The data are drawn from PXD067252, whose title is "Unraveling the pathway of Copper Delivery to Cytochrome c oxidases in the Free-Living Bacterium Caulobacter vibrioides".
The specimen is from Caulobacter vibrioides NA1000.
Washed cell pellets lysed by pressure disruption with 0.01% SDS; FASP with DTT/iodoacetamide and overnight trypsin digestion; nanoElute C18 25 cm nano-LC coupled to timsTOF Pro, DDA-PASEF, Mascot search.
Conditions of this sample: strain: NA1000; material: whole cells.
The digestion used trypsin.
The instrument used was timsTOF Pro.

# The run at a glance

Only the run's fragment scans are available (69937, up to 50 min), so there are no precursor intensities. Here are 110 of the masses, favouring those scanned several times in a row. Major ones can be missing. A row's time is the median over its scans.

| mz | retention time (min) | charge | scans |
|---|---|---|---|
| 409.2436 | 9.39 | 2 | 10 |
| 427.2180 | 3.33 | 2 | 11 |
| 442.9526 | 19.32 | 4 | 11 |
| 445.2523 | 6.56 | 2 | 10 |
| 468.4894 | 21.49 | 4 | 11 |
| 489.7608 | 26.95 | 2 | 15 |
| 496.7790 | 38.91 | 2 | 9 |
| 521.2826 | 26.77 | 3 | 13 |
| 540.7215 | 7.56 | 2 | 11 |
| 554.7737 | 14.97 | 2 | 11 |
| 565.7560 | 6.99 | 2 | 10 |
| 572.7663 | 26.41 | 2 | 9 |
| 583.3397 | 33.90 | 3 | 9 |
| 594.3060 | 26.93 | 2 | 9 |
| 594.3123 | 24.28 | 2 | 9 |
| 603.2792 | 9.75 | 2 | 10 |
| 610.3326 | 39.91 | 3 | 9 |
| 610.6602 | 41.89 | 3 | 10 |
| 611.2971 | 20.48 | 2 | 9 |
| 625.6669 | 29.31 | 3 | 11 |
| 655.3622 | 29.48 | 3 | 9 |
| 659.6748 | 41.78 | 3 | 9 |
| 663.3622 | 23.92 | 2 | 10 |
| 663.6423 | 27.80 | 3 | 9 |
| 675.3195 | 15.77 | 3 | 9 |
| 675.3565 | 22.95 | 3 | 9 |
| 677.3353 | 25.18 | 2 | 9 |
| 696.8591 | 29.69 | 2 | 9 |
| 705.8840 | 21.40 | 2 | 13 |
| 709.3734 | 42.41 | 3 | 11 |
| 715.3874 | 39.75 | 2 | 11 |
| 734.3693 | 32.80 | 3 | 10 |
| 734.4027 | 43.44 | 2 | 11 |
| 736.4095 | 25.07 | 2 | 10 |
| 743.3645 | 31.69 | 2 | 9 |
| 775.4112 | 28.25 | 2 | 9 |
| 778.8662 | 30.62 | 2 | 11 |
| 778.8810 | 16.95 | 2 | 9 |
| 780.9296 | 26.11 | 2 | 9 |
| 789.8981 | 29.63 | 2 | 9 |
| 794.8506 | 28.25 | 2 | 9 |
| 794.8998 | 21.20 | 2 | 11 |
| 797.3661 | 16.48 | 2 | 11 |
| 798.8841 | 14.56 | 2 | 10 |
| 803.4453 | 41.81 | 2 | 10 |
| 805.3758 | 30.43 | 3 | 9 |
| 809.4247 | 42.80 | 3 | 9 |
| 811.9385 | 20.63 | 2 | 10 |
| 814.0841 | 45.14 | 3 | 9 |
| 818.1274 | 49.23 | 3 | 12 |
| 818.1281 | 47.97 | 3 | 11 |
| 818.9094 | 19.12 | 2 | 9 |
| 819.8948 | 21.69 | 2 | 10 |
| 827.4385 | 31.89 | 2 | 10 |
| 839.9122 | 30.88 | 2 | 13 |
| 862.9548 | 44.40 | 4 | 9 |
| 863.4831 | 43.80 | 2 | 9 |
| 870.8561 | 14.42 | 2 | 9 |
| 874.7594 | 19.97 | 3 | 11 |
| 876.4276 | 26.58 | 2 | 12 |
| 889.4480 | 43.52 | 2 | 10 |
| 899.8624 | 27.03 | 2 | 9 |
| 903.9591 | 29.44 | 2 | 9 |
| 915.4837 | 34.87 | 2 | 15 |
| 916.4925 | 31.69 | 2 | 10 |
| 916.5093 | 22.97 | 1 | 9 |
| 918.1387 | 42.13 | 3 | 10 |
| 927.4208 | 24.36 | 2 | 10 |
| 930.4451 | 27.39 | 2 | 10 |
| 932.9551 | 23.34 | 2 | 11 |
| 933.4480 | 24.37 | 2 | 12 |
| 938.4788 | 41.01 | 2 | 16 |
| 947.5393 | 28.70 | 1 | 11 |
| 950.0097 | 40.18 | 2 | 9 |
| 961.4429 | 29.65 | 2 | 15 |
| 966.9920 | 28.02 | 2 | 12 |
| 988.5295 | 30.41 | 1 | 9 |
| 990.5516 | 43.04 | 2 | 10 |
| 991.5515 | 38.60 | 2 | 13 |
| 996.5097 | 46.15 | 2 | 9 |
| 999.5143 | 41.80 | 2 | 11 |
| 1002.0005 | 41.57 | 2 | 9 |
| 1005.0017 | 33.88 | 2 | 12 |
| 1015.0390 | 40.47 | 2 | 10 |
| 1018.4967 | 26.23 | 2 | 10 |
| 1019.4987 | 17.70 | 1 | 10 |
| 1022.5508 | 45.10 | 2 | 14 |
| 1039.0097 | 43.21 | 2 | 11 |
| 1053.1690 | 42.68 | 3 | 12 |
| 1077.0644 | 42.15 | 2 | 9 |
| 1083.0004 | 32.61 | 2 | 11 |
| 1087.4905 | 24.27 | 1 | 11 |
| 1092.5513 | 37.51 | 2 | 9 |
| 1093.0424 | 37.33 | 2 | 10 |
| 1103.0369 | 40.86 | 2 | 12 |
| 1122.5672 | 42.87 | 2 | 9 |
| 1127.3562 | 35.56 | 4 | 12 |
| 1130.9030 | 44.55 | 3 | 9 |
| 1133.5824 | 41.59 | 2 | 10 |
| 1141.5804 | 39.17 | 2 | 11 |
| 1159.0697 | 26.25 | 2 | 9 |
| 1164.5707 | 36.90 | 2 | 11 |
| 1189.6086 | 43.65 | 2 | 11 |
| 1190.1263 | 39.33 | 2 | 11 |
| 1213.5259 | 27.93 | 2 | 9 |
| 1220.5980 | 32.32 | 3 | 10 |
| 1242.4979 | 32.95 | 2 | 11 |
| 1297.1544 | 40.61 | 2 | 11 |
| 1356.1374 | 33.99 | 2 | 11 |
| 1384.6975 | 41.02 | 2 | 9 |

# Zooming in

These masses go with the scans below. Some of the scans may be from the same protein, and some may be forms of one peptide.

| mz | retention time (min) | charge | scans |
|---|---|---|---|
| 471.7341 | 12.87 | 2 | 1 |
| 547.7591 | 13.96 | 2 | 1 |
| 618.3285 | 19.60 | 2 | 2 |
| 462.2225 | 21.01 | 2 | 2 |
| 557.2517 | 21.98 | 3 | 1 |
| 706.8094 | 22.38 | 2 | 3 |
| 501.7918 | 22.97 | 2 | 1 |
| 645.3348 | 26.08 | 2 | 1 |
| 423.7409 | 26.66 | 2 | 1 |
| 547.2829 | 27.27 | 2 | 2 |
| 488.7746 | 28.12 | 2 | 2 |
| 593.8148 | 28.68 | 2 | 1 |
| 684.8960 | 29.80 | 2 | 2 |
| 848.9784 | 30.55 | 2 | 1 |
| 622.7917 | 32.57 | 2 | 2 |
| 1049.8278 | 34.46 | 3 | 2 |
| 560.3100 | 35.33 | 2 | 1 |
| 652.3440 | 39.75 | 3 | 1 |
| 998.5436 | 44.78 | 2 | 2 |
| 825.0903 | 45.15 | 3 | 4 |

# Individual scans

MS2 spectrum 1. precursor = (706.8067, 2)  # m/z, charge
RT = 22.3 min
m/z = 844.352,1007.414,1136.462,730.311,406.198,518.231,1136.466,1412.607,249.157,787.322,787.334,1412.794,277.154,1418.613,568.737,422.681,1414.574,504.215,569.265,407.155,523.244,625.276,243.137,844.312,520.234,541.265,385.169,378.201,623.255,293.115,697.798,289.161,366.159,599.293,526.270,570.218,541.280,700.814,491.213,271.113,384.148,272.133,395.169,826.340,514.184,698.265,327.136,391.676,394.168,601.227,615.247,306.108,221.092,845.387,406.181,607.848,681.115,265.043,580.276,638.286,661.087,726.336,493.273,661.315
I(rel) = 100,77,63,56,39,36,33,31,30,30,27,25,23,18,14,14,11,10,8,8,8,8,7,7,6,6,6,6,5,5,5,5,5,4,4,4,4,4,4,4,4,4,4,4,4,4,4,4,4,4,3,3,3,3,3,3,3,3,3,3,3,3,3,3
Proposed peptide: YIEYGGPDGGDGGR
Confidence: almost certain, 99%
Next best: -
Protein: GTPase Obg/CgtA (cgtA, B8GYI7)
Fragment annotation: 289.16 [y3] | 518.23 [y6] | 730.31 [y8] | 787.33 [y9] | 394.17 [y9^2] | 844.35 [y10] | 422.68 [y10^2] | 1007.41 [y11] | 504.22 [y11^2] | 1136.46 [y12] | 568.74 [y12^2] | 625.28 [y13^2] | 277.15 [b2] | 406.20 [b3] | 569.27 [b4] | 272.13 [y3-NH3] | 615.25 [y7-H2O] | 385.17 [y9-H2O^2] | 826.34 [y10-H2O] | 249.16 [a2] | 378.20 [a3] | 541.27 [a4] | 697.80 [prec-H2O^2] | 1412.61 [prec] | 221.09 [int. YG] | 293.12 [int. EY] | 407.16 [int. EYGG]

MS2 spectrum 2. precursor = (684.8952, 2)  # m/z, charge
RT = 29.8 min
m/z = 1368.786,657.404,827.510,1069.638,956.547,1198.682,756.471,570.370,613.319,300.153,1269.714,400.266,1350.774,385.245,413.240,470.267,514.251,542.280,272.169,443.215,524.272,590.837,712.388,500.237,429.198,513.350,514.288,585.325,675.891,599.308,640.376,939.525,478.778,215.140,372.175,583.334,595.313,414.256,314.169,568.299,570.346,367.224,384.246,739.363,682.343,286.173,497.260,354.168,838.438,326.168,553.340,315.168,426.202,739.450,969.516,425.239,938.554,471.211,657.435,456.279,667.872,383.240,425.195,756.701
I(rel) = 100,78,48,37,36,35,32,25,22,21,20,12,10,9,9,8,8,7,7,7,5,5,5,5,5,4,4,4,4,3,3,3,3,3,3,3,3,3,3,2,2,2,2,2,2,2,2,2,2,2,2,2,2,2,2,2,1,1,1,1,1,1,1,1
Proposed peptide: VAELEAVSGIKPR
Confidence: almost certain, 99%
Next best: -
Protein: GTPase Obg/CgtA (cgtA, B8GYI7)
Fragment annotation: 272.17 [y2] | 400.27 [y3] | 513.35 [y4] | 570.37 [y5] | 657.40 [y6] | 756.47 [y7] | 827.51 [y8] | 414.26 [y8^2] | 956.55 [y9] | 478.78 [y9^2] | 1069.64 [y10] | 1198.68 [y11] | 1269.71 [y12] | 300.15 [b3] | 413.24 [b4] | 542.28 [b5] | 613.32 [b6] | 712.39 [b7] | 969.52 [b10] | 383.24 [y3-NH3] | 553.34 [y5-NH3] | 640.38 [y6-NH3] | 739.45 [y7-NH3] | 938.55 [y9-H2O] | 939.53 [y9-NH3] | 470.27 [y9-NH3^2] | 590.84 [y11-H2O^2] | 524.27 [b5-H2O] | 595.31 [b6-H2O] | 838.44 [b9-H2O] | 385.25 [a4] | 514.29 [a5] | 585.33 [a6] | 675.89 [prec-H2O^2] | 1368.79 [prec] | 314.17 [int. AEL] | 315.17 [int. AVSG] | 354.17 [int. ELE-H2O] | 372.18 [int. ELE] | 443.22 [int. AELE]

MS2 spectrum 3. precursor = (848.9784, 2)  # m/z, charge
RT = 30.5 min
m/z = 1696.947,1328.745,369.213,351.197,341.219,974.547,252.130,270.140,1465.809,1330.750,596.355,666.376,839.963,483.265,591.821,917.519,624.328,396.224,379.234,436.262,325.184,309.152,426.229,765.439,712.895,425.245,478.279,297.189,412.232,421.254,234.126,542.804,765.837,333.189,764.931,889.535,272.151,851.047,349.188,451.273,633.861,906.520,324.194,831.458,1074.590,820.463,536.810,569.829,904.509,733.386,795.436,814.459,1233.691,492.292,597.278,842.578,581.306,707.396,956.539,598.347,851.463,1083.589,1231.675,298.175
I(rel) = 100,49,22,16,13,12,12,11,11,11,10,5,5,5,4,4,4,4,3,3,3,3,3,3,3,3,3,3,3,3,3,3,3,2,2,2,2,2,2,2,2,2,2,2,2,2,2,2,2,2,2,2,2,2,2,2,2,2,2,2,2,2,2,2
Proposed peptide: APTVPGTVAGLHLAHQK
Confidence: almost certain, 98%
Next best: -
Protein: Glutathione hydrolase proenzyme (CCNA_01035, A0A0H3C5B7)
Fragment annotation: 412.23 [y3] | 483.27 [y4] | 596.36 [y5] | 974.55 [y9] | 1231.68 [y12] | 1328.75 [y13] | 764.93 [y15^2] | 270.14 [b3] | 369.21 [b4] | 624.33 [b7] | 851.46 [b10] | 252.13 [b3-H2O] | 351.20 [b4-H2O] | 1083.59 [b12-H2O] | 341.22 [a4] | 839.96 [prec-H2O^2] | 1696.95 [prec] | 298.18 [int. PTV] | 421.25 [int. GLHL] | 765.44 [y15^2 isotope]

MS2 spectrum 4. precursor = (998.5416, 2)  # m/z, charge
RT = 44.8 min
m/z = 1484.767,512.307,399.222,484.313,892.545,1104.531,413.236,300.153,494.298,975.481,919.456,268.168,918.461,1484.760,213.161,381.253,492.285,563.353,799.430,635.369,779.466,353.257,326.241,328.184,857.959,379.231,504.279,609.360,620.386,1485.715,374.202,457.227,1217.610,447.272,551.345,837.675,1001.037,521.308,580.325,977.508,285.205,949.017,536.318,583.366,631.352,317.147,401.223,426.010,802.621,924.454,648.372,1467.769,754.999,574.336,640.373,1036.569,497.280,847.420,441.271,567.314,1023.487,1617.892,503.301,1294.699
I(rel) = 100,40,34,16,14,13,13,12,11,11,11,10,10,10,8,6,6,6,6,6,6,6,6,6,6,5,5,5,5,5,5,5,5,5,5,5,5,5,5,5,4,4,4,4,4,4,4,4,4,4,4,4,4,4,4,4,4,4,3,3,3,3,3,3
Proposed peptide: VLADIPGLIEGASEGAGLGTR
Confidence: almost certain, 99%
Next best: -
Protein: GTPase Obg/CgtA (cgtA, B8GYI7)
Fragment annotation: 503.30 [y5] | 574.34 [y6] | 631.35 [y7] | 847.42 [y9] | 918.46 [y10] | 975.48 [y11] | 1104.53 [y12] | 1217.61 [y13] | 1484.77 [y16] | 799.43 [y17^2] | 949.02 [y20^2] | 213.16 [b2] | 399.22 [b4] | 512.31 [b5] | 609.36 [b6] | 779.47 [b8] | 892.55 [b9] | 1467.77 [y16-NH3] | 494.30 [b5-H2O] | 648.37 [b7-H2O] | 484.31 [a5] | 268.17 [int. IPG] | 300.15 [int. LAD] | 413.24 [int. LADI] | 567.31 [int. PGLIEG]

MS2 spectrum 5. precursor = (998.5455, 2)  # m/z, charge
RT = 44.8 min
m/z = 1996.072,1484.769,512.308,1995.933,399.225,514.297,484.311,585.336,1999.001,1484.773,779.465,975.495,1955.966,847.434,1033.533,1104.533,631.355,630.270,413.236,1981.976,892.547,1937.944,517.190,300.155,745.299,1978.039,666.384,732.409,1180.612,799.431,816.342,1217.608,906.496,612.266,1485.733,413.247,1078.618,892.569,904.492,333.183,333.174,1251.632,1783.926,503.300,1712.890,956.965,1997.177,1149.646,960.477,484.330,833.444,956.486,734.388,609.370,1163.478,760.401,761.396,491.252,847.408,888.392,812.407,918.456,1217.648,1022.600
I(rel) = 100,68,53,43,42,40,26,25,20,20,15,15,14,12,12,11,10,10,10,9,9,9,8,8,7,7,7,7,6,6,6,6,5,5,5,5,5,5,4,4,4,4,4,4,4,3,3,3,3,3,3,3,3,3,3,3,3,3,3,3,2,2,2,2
Same precursor as scan 4 and at about the same time. The peaks in common include scan 4's y7, y9, y10, y11, y12, y13, y16 and y17^2.
Proposed peptide: VLADIPGLIEGASEGAGLGTR
Confidence: highly likely, 90%
Next best: -
Protein: GTPase Obg/CgtA (cgtA, B8GYI7)
Fragment annotation: 333.18 [y3] | 503.30 [y5] | 631.36 [y7] | 760.40 [y8] | 847.43 [y9] | 918.46 [y10] | 975.50 [y11] | 1104.53 [y12] | 1217.61 [y13] | 1484.77 [y16] | 799.43 [y17^2] | 1712.89 [y18] | 1783.93 [y19] | 399.23 [b4] | 512.31 [b5] | 609.37 [b6] | 666.38 [b7] | 779.47 [b8] | 892.55 [b9] | 1078.62 [b11] | 1149.65 [b12] | 734.39 [y16-NH3^2] | 484.31 [a5] | 1996.07 [prec] | 300.16 [int. LAD]

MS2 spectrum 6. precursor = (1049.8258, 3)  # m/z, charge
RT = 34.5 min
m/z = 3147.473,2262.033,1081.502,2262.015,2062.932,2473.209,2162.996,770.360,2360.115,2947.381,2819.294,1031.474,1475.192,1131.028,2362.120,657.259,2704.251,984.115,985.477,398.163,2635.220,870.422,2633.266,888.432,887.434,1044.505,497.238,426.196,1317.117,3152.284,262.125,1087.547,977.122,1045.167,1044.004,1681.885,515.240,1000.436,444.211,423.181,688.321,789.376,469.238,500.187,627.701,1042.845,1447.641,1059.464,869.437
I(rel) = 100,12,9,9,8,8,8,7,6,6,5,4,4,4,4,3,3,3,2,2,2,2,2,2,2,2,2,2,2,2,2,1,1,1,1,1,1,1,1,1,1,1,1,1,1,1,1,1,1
Proposed peptide: TVGADAC[Carbamidomethyl]LVVTPYYNRPSQEGMYQHYK
Confidence: highly likely, 90%
Next best: -
Protein: 4-hydroxy-tetrahydrodipicolinate synthase (dapA, Q9A900)
Fragment annotation: 1081.50 [y17^2] | 1131.03 [y18^2] | 2360.12 [y19] | 2473.21 [y20] | 2633.27 [y21] | 1317.12 [y21^2] | 2704.25 [y22] | 2819.29 [y23] | 2947.38 [y25] | 444.21 [b5] | 515.24 [b6] | 887.43 [b9] | 1087.55 [b11] | 426.20 [b5-H2O] | 497.24 [b6-H2O] | 657.26 [b7-H2O] | 770.36 [b8-H2O] | 2262.03 [b21-NH3] | 3147.47 [prec] | 888.43 [b9 isotope]

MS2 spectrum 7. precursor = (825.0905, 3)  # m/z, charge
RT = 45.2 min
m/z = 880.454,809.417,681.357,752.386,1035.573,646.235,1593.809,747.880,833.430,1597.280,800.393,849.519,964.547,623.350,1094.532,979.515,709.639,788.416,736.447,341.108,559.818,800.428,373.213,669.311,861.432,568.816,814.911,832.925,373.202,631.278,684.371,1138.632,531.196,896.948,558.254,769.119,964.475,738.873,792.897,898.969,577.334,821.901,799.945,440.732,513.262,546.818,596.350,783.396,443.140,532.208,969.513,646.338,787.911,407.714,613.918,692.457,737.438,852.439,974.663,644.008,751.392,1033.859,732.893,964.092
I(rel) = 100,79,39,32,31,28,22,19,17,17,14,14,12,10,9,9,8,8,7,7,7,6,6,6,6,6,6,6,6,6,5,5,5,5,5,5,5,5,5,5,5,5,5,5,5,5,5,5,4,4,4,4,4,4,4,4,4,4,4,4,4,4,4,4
Proposed peptide: SATLIHLIDATQDDVAGAYETIR
Confidence: almost certain, 99%
Next best: -
Protein: GTPase Obg/CgtA (cgtA, B8GYI7)
Fragment annotation: 681.36 [y5] | 752.39 [y6] | 809.42 [y7] | 880.45 [y8] | 440.73 [y8^2] | 979.52 [y9] | 1094.53 [y10] | 669.31 [y12^2] | 373.21 [b4] | 623.35 [b6] | 736.45 [b7] | 849.52 [b8] | 964.55 [b9] | 1035.57 [b10] | 568.82 [b11^2] | 747.88 [b14^2] | 1593.81 [b15] | 832.93 [b16^2] | 861.43 [b17^2] | 896.95 [b18^2] | 559.82 [b11-H2O^2] | 738.87 [b14-H2O^2] | 788.42 [b15-H2O^2] | 852.44 [b17-H2O^2]

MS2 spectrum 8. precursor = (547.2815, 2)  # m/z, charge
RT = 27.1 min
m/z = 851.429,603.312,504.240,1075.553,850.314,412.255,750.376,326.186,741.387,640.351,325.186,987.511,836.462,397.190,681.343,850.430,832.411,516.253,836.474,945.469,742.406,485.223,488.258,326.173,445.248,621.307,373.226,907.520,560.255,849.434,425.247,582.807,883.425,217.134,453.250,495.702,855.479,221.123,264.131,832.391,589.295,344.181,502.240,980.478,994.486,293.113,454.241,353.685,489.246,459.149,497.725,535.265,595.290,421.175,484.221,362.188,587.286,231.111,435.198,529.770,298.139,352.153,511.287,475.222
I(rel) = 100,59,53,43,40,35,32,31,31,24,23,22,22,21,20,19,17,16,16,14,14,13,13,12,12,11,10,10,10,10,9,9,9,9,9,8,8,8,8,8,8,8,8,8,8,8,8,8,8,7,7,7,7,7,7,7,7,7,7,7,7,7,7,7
Proposed peptide: LETFVDANGK
Confidence: almost certain, 99%
Next best: -
Protein: Glutathione hydrolase proenzyme (CCNA_01035, A0A0H3C5B7)
Fragment annotation: 504.24 [y5] | 603.31 [y6] | 750.38 [y7] | 851.43 [y8] | 980.48 [y9] | 344.18 [b3] | 326.17 [b3-H2O]

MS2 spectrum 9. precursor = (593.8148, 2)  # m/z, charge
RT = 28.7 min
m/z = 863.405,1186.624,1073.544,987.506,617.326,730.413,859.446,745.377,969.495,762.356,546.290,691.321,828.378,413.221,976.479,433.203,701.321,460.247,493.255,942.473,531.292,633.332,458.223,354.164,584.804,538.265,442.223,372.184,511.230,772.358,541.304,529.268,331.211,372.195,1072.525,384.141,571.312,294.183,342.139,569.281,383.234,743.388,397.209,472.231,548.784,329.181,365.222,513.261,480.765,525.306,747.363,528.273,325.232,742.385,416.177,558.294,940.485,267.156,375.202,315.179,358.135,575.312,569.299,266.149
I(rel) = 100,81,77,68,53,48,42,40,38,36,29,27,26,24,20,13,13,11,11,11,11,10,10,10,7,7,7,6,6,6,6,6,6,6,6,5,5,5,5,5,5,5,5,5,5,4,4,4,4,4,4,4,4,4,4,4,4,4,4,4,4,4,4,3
Proposed peptide: LPITAC[Carbamidomethyl]AEGVR
Confidence: almost certain, 99%
Next best: -
Protein: 4-hydroxy-tetrahydrodipicolinate synthase (dapA, Q9A900)
Fragment annotation: 331.21 [y3] | 460.25 [y4] | 531.29 [y5] | 266.15 [y5^2] | 691.32 [y6] | 762.36 [y7] | 863.41 [y8] | 976.48 [y9] | 1073.54 [y10] | 528.27 [y10-H2O^2] | 584.80 [prec-H2O^2] | 1186.62 [prec]

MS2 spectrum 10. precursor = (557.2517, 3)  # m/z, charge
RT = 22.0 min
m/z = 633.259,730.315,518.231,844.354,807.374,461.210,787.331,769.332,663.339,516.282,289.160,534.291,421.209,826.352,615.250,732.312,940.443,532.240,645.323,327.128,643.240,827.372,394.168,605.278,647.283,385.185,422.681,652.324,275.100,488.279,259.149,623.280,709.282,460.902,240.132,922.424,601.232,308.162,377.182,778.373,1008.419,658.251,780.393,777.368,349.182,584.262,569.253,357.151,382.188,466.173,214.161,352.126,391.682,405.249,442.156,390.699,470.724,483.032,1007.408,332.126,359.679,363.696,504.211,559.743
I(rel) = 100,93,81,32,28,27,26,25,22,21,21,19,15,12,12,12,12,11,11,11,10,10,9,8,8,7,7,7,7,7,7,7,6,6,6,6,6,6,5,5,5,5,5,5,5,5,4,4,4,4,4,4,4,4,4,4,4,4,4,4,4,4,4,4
Relative to scan 1, this peptide measures about 257.13 Da heavier. The peaks in common include scan 1's y6, y8, y9, y9^2, y10, y10^2, y11 and y11^2. Shifted by that mass: that scan's b2 to 534.29 (b4 here), b3 to 663.34 (b5 here).
Proposed peptide: EKYIEYGGPDGGDGGR
Confidence: almost certain, 99%
Next best: -
Protein: GTPase Obg/CgtA (cgtA, B8GYI7)
Fragment annotation: 289.16 [y3] | 461.21 [y5] | 518.23 [y6] | 633.26 [y7] | 730.32 [y8] | 787.33 [y9] | 394.17 [y9^2] | 844.35 [y10] | 422.68 [y10^2] | 1007.41 [y11] | 504.21 [y11^2] | 421.21 [b3] | 534.29 [b4] | 663.34 [b5] | 940.44 [b8] | 470.72 [b8^2] | 605.28 [b11^2] | 615.25 [y7-H2O] | 357.15 [y8-NH3^2] | 769.33 [y9-H2O] | 826.35 [y10-H2O] | 240.13 [b2-H2O] | 516.28 [b4-H2O] | 645.32 [b5-H2O] | 922.42 [b8-H2O] | 327.13 [int. GGPD] | 405.25 [int. KYI] | 442.16 [int. PDGGD] | 1008.42 [y11 isotope]

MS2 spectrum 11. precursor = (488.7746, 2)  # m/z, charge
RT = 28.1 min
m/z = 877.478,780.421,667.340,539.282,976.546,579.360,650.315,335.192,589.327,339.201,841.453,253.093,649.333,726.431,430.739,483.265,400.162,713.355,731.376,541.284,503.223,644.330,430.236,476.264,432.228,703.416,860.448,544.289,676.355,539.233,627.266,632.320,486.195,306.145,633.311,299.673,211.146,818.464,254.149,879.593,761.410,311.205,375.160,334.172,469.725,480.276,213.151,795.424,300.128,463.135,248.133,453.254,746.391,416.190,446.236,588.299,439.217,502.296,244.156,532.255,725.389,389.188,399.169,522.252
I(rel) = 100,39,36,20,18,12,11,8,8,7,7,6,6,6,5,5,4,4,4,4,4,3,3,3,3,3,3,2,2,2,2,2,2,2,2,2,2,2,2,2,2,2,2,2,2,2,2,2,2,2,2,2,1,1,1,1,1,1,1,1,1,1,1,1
Proposed peptide: VPLQGFTSK
Confidence: almost certain, 99%
Next best: -
Protein: Glutathione hydrolase proenzyme (CCNA_01035, A0A0H3C5B7)
Fragment annotation: 335.19 [y3] | 539.28 [y5] | 667.34 [y6] | 334.17 [y6^2] | 780.42 [y7] | 877.48 [y8] | 522.25 [y5-NH3] | 649.33 [y6-H2O] | 650.32 [y6-NH3] | 860.45 [y8-NH3] | 430.24 [y8-H2O^2] | 976.55 [prec] | 211.15 [int. PL] | 306.15 [int. GFT] | 339.20 [int. PLQ] | 446.24 [int. LQGF]
Likely also present: HDFPLPPR [z=2] - 253.09 [b2] | 400.16 [b3] | 579.36 [y5] | 726.43 [y6] | 841.45 [y7]

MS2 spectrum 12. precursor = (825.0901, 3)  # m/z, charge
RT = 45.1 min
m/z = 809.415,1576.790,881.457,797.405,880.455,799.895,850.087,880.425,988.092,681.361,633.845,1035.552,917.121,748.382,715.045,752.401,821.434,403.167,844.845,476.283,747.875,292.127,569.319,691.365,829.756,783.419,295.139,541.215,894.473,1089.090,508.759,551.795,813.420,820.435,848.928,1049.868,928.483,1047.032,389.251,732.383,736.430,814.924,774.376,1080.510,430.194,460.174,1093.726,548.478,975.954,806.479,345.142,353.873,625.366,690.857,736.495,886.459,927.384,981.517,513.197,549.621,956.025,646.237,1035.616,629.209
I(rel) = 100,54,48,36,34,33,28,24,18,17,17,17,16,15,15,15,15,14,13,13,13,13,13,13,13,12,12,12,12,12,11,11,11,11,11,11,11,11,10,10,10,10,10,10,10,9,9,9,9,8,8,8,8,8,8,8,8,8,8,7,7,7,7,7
The same precursor as scan 7 and at about the same time. The peaks in common include that scan's b7, b14^2, y5, y6, y7 and y8.
Proposed peptide: SATLIHLIDATQDDVAGAYETIR
Confidence: highly likely, 90%
Next best: -
Protein: GTPase Obg/CgtA (cgtA, B8GYI7)
Fragment annotation: 389.25 [y3] | 681.36 [y5] | 752.40 [y6] | 809.42 [y7] | 880.46 [y8] | 736.43 [b7] | 747.88 [b14^2] | 797.41 [b15^2] | 1576.79 [b15-NH3] | 292.13 [int. GAY] | 345.14 [int. TQD] | 748.38 [b14^2 isotope]

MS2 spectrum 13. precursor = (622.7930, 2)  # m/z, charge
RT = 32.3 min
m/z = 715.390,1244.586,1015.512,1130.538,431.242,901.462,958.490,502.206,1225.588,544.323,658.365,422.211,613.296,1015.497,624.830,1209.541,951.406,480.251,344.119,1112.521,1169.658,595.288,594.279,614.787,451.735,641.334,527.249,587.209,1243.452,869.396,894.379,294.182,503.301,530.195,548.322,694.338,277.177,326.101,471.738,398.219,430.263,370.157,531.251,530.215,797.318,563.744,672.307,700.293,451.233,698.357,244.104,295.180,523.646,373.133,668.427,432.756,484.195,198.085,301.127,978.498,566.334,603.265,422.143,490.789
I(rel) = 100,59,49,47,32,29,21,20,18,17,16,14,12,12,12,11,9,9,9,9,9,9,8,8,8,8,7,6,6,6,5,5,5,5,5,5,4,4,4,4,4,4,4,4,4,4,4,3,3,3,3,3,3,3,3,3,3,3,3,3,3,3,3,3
Proposed peptide: GGN[Deamidated]GGWGNLHFK
Confidence: highly likely, 95%
Next best: -
Protein: GTPase Obg/CgtA (cgtA, B8GYI7)
Fragment annotation: 294.18 [y2] | 431.24 [y3] | 544.32 [y4] | 658.37 [y5] | 715.39 [y6] | 901.46 [y7] | 451.23 [y7^2] | 958.49 [y8] | 1015.51 [y9] | 1130.54 [y10] | 594.28 [y11^2] | 344.12 [b5] | 530.20 [b6] | 951.41 [b10] | 641.33 [y5-NH3] | 698.36 [y6-NH3] | 797.32 [b9-NH3] | 502.21 [a6] | 1244.59 [prec] | 301.13 [int. GGW] | 398.22 [int. LHF] | 422.21 [int. GNLH]

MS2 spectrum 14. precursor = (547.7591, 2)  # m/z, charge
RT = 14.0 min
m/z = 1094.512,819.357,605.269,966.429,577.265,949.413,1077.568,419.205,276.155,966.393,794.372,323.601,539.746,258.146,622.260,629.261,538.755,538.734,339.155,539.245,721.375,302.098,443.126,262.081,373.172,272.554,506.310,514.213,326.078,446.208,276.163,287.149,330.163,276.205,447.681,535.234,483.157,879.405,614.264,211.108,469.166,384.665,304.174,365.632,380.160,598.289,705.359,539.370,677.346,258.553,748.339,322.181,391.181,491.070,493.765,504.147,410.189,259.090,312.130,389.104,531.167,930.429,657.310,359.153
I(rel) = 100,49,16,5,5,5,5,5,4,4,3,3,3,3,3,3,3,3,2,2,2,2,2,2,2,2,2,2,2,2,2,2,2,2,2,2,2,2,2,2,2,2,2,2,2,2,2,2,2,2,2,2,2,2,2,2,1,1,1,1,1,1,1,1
Proposed peptide: FRDGEVDEK
Confidence: highly likely, 95%
Next best: -
Protein: 4-hydroxy-tetrahydrodipicolinate synthase (dapA, Q9A900)
Fragment annotation: 276.16 [y2] | 391.18 [y3] | 304.17 [b2] | 419.21 [b3] | 605.27 [b5] | 819.36 [b7] | 410.19 [b7^2] | 258.15 [y2-H2O] | 373.17 [y3-H2O] | 930.43 [y8-NH3] | 287.15 [b2-NH3] | 538.76 [prec-H2O^2] | 539.25 [prec-NH3^2] | 1094.51 [prec] | 302.10 [int. DGE]

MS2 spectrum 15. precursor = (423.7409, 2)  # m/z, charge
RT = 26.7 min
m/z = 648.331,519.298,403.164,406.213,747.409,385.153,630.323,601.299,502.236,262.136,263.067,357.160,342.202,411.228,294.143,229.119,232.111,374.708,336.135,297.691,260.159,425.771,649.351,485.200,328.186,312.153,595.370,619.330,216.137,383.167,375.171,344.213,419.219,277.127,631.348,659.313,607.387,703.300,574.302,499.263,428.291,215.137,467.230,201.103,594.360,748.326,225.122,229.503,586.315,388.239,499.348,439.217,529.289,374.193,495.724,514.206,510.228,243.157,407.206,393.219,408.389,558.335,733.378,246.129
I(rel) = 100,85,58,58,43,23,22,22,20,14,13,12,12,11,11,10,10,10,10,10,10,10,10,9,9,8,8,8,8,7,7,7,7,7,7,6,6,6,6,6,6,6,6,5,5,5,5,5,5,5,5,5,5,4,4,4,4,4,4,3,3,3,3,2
Proposed peptide: VVELC[Carbamidomethyl]VK
Confidence: almost certain, 99%
Next best: -
Protein: 4-hydroxy-tetrahydrodipicolinate synthase (dapA, Q9A900)
Fragment annotation: 406.21 [y3] | 519.30 [y4] | 648.33 [y5] | 747.41 [y6] | 328.19 [b3] | 601.30 [b5] | 630.32 [y5-H2O] | 229.12 [int. VE] | 342.20 [int. VEL] | 385.15 [int. ELC[Carbamidomethyl]-H2O] | 403.16 [int. ELC[Carbamidomethyl]] | 502.24 [int. VELC[Carbamidomethyl]]

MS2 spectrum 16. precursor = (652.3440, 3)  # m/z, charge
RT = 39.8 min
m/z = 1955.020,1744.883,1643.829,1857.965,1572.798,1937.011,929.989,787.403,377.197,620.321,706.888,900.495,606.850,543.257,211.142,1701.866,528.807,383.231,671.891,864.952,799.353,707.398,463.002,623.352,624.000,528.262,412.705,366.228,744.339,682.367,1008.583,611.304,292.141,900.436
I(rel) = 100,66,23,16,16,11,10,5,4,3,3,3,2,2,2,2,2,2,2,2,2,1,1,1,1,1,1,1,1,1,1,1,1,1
Proposed peptide: PITAC[Carbamidomethyl]AEGVRPAILEAMR
Confidence: almost certain, 99%
Next best: -
Protein: 4-hydroxy-tetrahydrodipicolinate synthase (dapA, Q9A900)
Fragment annotation: 377.20 [y3] | 900.50 [y8] | 528.81 [y9^2] | 606.85 [y11^2] | 706.89 [y13^2] | 1572.80 [y14] | 1643.83 [y15] | 1744.88 [y16] | 1857.97 [y17] | 211.14 [b2] | 383.23 [b4] | 543.26 [b5] | 528.26 [b10^2] | 1955.02 [prec]

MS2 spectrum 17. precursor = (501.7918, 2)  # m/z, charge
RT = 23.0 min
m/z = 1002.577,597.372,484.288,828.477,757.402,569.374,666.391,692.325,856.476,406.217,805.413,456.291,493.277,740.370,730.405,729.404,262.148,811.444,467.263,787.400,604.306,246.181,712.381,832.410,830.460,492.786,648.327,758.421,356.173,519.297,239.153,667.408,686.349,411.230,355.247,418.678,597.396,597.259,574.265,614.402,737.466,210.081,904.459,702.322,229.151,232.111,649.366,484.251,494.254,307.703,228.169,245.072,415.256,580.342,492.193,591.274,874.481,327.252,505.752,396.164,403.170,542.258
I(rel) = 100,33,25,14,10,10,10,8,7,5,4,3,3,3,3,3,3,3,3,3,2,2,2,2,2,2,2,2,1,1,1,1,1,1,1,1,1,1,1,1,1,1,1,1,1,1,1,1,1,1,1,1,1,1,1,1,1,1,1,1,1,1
Against scan 15, this peptide measures about 156.10 Da heavier. The peaks in common include that scan's y3 and y4. Shifted by that mass: scan 15's b3 to 484.29 (b4 here), b5 to 757.40 (b6 here).
Proposed peptide: RVVELC[Carbamidomethyl]VK
Confidence: almost certain, 99%
Next best: -
Protein: 4-hydroxy-tetrahydrodipicolinate synthase (dapA, Q9A900)
Fragment annotation: 246.18 [y2] | 406.22 [y3] | 519.30 [y4] | 355.25 [b3] | 484.29 [b4] | 597.37 [b5] | 757.40 [b6] | 856.48 [b7] | 228.17 [y2-H2O] | 729.40 [y6-H2O] | 239.15 [b2-NH3] | 467.26 [b4-NH3] | 580.34 [b5-NH3] | 740.37 [b6-NH3] | 327.25 [a3] | 456.29 [a4] | 569.37 [a5] | 828.48 [a7] | 492.79 [prec-H2O^2] | 493.28 [prec-NH3^2] | 1002.58 [prec]

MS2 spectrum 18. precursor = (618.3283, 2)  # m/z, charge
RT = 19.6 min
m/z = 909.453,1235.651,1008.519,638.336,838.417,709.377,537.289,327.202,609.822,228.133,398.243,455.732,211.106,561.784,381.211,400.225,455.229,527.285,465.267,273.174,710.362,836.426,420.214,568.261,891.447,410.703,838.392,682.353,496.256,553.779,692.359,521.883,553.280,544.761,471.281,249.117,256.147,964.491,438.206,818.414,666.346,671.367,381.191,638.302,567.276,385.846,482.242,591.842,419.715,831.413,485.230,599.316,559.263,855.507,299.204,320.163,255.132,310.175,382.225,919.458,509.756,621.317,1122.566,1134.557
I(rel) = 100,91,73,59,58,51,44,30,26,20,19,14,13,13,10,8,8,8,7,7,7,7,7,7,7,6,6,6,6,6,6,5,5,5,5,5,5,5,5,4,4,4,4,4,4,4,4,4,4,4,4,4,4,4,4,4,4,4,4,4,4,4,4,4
Proposed peptide: LNVAEATHQPR
Confidence: almost certain, 99%
Next best: -
Protein: Glutathione hydrolase proenzyme (CCNA_01035, A0A0H3C5B7)
Fragment annotation: 400.23 [y3] | 537.29 [y4] | 638.34 [y5] | 709.38 [y6] | 838.42 [y7] | 419.72 [y7^2] | 909.45 [y8] | 455.23 [y8^2] | 1008.52 [y9] | 1122.57 [y10] | 561.78 [y10^2] | 228.13 [b2] | 327.20 [b3] | 398.24 [b4] | 527.29 [b5] | 836.43 [b8] | 964.49 [b9] | 621.32 [y5-NH3] | 692.36 [y6-NH3] | 410.70 [y7-H2O^2] | 891.45 [y8-H2O] | 496.26 [y9-NH3^2] | 553.28 [y10-NH3^2] | 211.11 [b2-NH3] | 310.18 [b3-NH3] | 381.21 [b4-NH3] | 682.35 [b7-NH3] | 818.41 [b8-H2O] | 299.20 [a3] | 609.82 [prec-NH3^2] | 1235.65 [prec] | 553.78 [y10-NH3^2 isotope]

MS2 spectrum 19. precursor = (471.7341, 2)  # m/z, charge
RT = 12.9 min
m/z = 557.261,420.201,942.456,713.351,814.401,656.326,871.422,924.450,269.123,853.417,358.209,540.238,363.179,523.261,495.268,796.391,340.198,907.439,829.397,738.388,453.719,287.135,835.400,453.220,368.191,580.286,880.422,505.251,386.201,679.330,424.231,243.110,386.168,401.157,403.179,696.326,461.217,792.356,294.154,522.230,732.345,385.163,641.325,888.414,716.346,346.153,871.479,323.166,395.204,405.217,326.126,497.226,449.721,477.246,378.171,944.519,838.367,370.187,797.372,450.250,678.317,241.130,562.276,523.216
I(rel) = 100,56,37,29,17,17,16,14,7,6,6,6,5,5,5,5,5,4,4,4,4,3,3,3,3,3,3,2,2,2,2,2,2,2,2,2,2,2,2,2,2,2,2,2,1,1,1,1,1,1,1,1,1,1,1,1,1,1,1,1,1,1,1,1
Proposed peptide: AGTGVHGMGR
Confidence: almost certain, 99%
Next best: -
Protein: GTPase Obg/CgtA (cgtA, B8GYI7)
Fragment annotation: 363.18 [y3] | 420.20 [y4] | 557.26 [y5] | 656.33 [y6] | 713.35 [y7] | 814.40 [y8] | 871.42 [y9] | 287.14 [b4] | 386.20 [b5] | 523.26 [b6] | 580.29 [b7] | 346.15 [y3-NH3] | 403.18 [y4-NH3] | 540.24 [y5-NH3] | 696.33 [y7-NH3] | 796.39 [y8-H2O] | 797.37 [y8-NH3] | 853.42 [y9-H2O] | 269.12 [b4-H2O] | 368.19 [b5-H2O] | 505.25 [b6-H2O] | 562.28 [b7-H2O] | 358.21 [a5] | 495.27 [a6] | 942.46 [prec] | 294.15 [int. GVH] | 326.13 [int. HGM] | 395.20 [int. TGVH]

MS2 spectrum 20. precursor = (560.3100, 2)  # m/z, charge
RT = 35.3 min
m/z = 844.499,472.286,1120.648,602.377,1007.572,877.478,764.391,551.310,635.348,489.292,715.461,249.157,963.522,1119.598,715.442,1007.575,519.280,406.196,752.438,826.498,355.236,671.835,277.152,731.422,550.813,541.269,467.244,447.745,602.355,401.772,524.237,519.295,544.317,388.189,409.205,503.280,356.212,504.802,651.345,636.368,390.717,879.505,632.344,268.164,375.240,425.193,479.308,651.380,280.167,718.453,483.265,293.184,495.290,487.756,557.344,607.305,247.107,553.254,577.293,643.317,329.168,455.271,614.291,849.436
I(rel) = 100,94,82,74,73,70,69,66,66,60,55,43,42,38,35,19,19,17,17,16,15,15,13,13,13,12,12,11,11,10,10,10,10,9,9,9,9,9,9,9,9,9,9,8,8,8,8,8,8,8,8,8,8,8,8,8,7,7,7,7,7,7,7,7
Proposed peptide: QLLEYPSIR via the M+1 peak
Confidence: more likely than not, 80%
Next best: Q[Deamidated]LLEYPSIR [less likely, 10%]
Protein: Glutathione hydrolase proenzyme (CCNA_01035, A0A0H3C5B7)
Fragment annotation under the best match: 375.24 [y3] | 472.29 [y4] | 635.35 [y5] | 764.39 [y6] | 877.48 [y7] | 355.24 [b3] | 467.24 [b4-NH3] | 550.81 [prec-H2O^2] | 551.31 [prec-NH3^2] | 388.19 [int. LEY-H2O] | 406.20 [int. LEY] | 519.28 [int. LLEY]

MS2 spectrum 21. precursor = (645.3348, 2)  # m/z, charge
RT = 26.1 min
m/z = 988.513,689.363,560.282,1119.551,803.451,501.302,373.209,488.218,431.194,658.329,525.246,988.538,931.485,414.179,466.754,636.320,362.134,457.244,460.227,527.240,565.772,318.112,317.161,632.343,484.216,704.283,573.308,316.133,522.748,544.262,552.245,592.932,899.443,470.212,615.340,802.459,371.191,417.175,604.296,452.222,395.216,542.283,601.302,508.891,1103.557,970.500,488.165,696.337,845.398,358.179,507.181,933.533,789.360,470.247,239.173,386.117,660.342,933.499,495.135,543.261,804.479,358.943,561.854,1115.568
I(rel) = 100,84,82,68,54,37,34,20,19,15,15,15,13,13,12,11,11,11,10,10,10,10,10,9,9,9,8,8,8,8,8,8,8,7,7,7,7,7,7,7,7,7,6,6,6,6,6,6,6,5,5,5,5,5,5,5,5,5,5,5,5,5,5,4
Proposed peptide: not identified

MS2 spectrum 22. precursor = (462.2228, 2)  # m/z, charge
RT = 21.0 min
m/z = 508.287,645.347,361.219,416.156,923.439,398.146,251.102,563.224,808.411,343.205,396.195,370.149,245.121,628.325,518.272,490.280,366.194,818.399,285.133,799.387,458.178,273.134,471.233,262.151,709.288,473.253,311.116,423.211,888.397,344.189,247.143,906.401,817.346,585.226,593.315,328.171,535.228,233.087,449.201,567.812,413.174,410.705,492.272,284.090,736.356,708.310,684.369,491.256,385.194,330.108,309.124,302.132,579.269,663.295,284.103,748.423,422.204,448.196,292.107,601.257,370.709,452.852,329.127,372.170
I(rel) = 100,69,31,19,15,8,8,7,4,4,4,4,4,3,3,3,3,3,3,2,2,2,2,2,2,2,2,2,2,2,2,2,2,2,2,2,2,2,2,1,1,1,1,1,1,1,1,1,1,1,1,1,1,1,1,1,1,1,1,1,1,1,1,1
Proposed peptide: DYHFVSR
Confidence: almost certain, 99%
Next best: -
Protein: Guanylate kinase (gmk, Q9A7N9)
Fragment annotation: 262.15 [y2] | 361.22 [y3] | 508.29 [y4] | 645.35 [y5] | 808.41 [y6] | 416.16 [b3] | 563.22 [b4] | 245.12 [y2-NH3] | 343.21 [y3-H2O] | 344.19 [y3-NH3] | 490.28 [y4-H2O] | 491.26 [y4-NH3] | 628.33 [y5-NH3] | 396.20 [y6-NH3^2] | 398.15 [b3-H2O] | 251.10 [a2] | 535.23 [a4] | 923.44 [prec] | 247.14 [int. FV] | 285.13 [int. HF] | 448.20 [int. YHF] | 471.23 [int. HFVS]

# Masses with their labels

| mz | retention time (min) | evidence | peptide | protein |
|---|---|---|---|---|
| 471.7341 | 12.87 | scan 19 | AGTGVHGMGR | cgtA |
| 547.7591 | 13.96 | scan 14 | FRDGEVDEK | dapA |
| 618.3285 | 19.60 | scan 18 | LNVAEATHQPR | Glutathione hydrolase proenzyme (A0A0H3C5B7) |
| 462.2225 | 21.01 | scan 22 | DYHFVSR | gmk |
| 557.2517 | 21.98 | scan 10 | EKYIEYGGPDGGDGGR | cgtA |
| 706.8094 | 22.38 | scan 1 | YIEYGGPDGGDGGR | cgtA |
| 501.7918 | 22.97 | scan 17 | RVVELC[Carbamidomethyl]VK | dapA |
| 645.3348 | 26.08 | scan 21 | no label | - |
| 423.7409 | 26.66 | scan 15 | VVELC[Carbamidomethyl]VK | dapA |
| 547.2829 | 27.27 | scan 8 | LETFVDANGK | Glutathione hydrolase proenzyme (A0A0H3C5B7) |
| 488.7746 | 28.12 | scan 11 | VPLQGFTSK | Glutathione hydrolase proenzyme (A0A0H3C5B7) |
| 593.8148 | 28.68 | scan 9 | LPITAC[Carbamidomethyl]AEGVR | dapA |
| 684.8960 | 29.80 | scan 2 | VAELEAVSGIKPR | cgtA |
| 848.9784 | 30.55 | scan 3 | APTVPGTVAGLHLAHQK | Glutathione hydrolase proenzyme (A0A0H3C5B7) |
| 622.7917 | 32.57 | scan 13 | GGN[Deamidated]GGWGNLHFK | cgtA |
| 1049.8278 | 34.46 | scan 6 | TVGADAC[Carbamidomethyl]LVVTPYYNRPSQEGMYQHYK | dapA |
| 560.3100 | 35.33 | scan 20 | QLLEYPSIR via the M+1 peak (uncertain) | Glutathione hydrolase proenzyme (A0A0H3C5B7) |
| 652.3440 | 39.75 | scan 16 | PITAC[Carbamidomethyl]AEGVRPAILEAMR | dapA |
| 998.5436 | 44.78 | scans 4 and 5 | VLADIPGLIEGASEGAGLGTR | cgtA |
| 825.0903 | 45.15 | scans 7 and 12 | SATLIHLIDATQDDVAGAYETIR | cgtA |

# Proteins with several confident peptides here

- Scans 1, 2, 4, 5, 7, 10, 12, 13 and 19: 7 peptides of GTPase Obg/CgtA (cgtA, B8GYI7). These scans cover residues 26-41, 67-76, 120-131, 210-230, 238-260 and 294-306 of its 354 residues.
- Scans 3, 8, 11, 18 and 20: 5 peptides of Glutathione hydrolase proenzyme (CCNA_01035, A0A0H3C5B7). These scans cover residues 84-92, 175-184, 196-212, 401-409 and 555-565 of its 630 residues.
- Scans 6, 9, 14, 15, 16 and 17: 6 peptides of 4-hydroxy-tetrahydrodipicolinate synthase (dapA, Q9A900). These scans cover residues 17-25, 61-68, 97-123 and 271-289 of its 294 residues.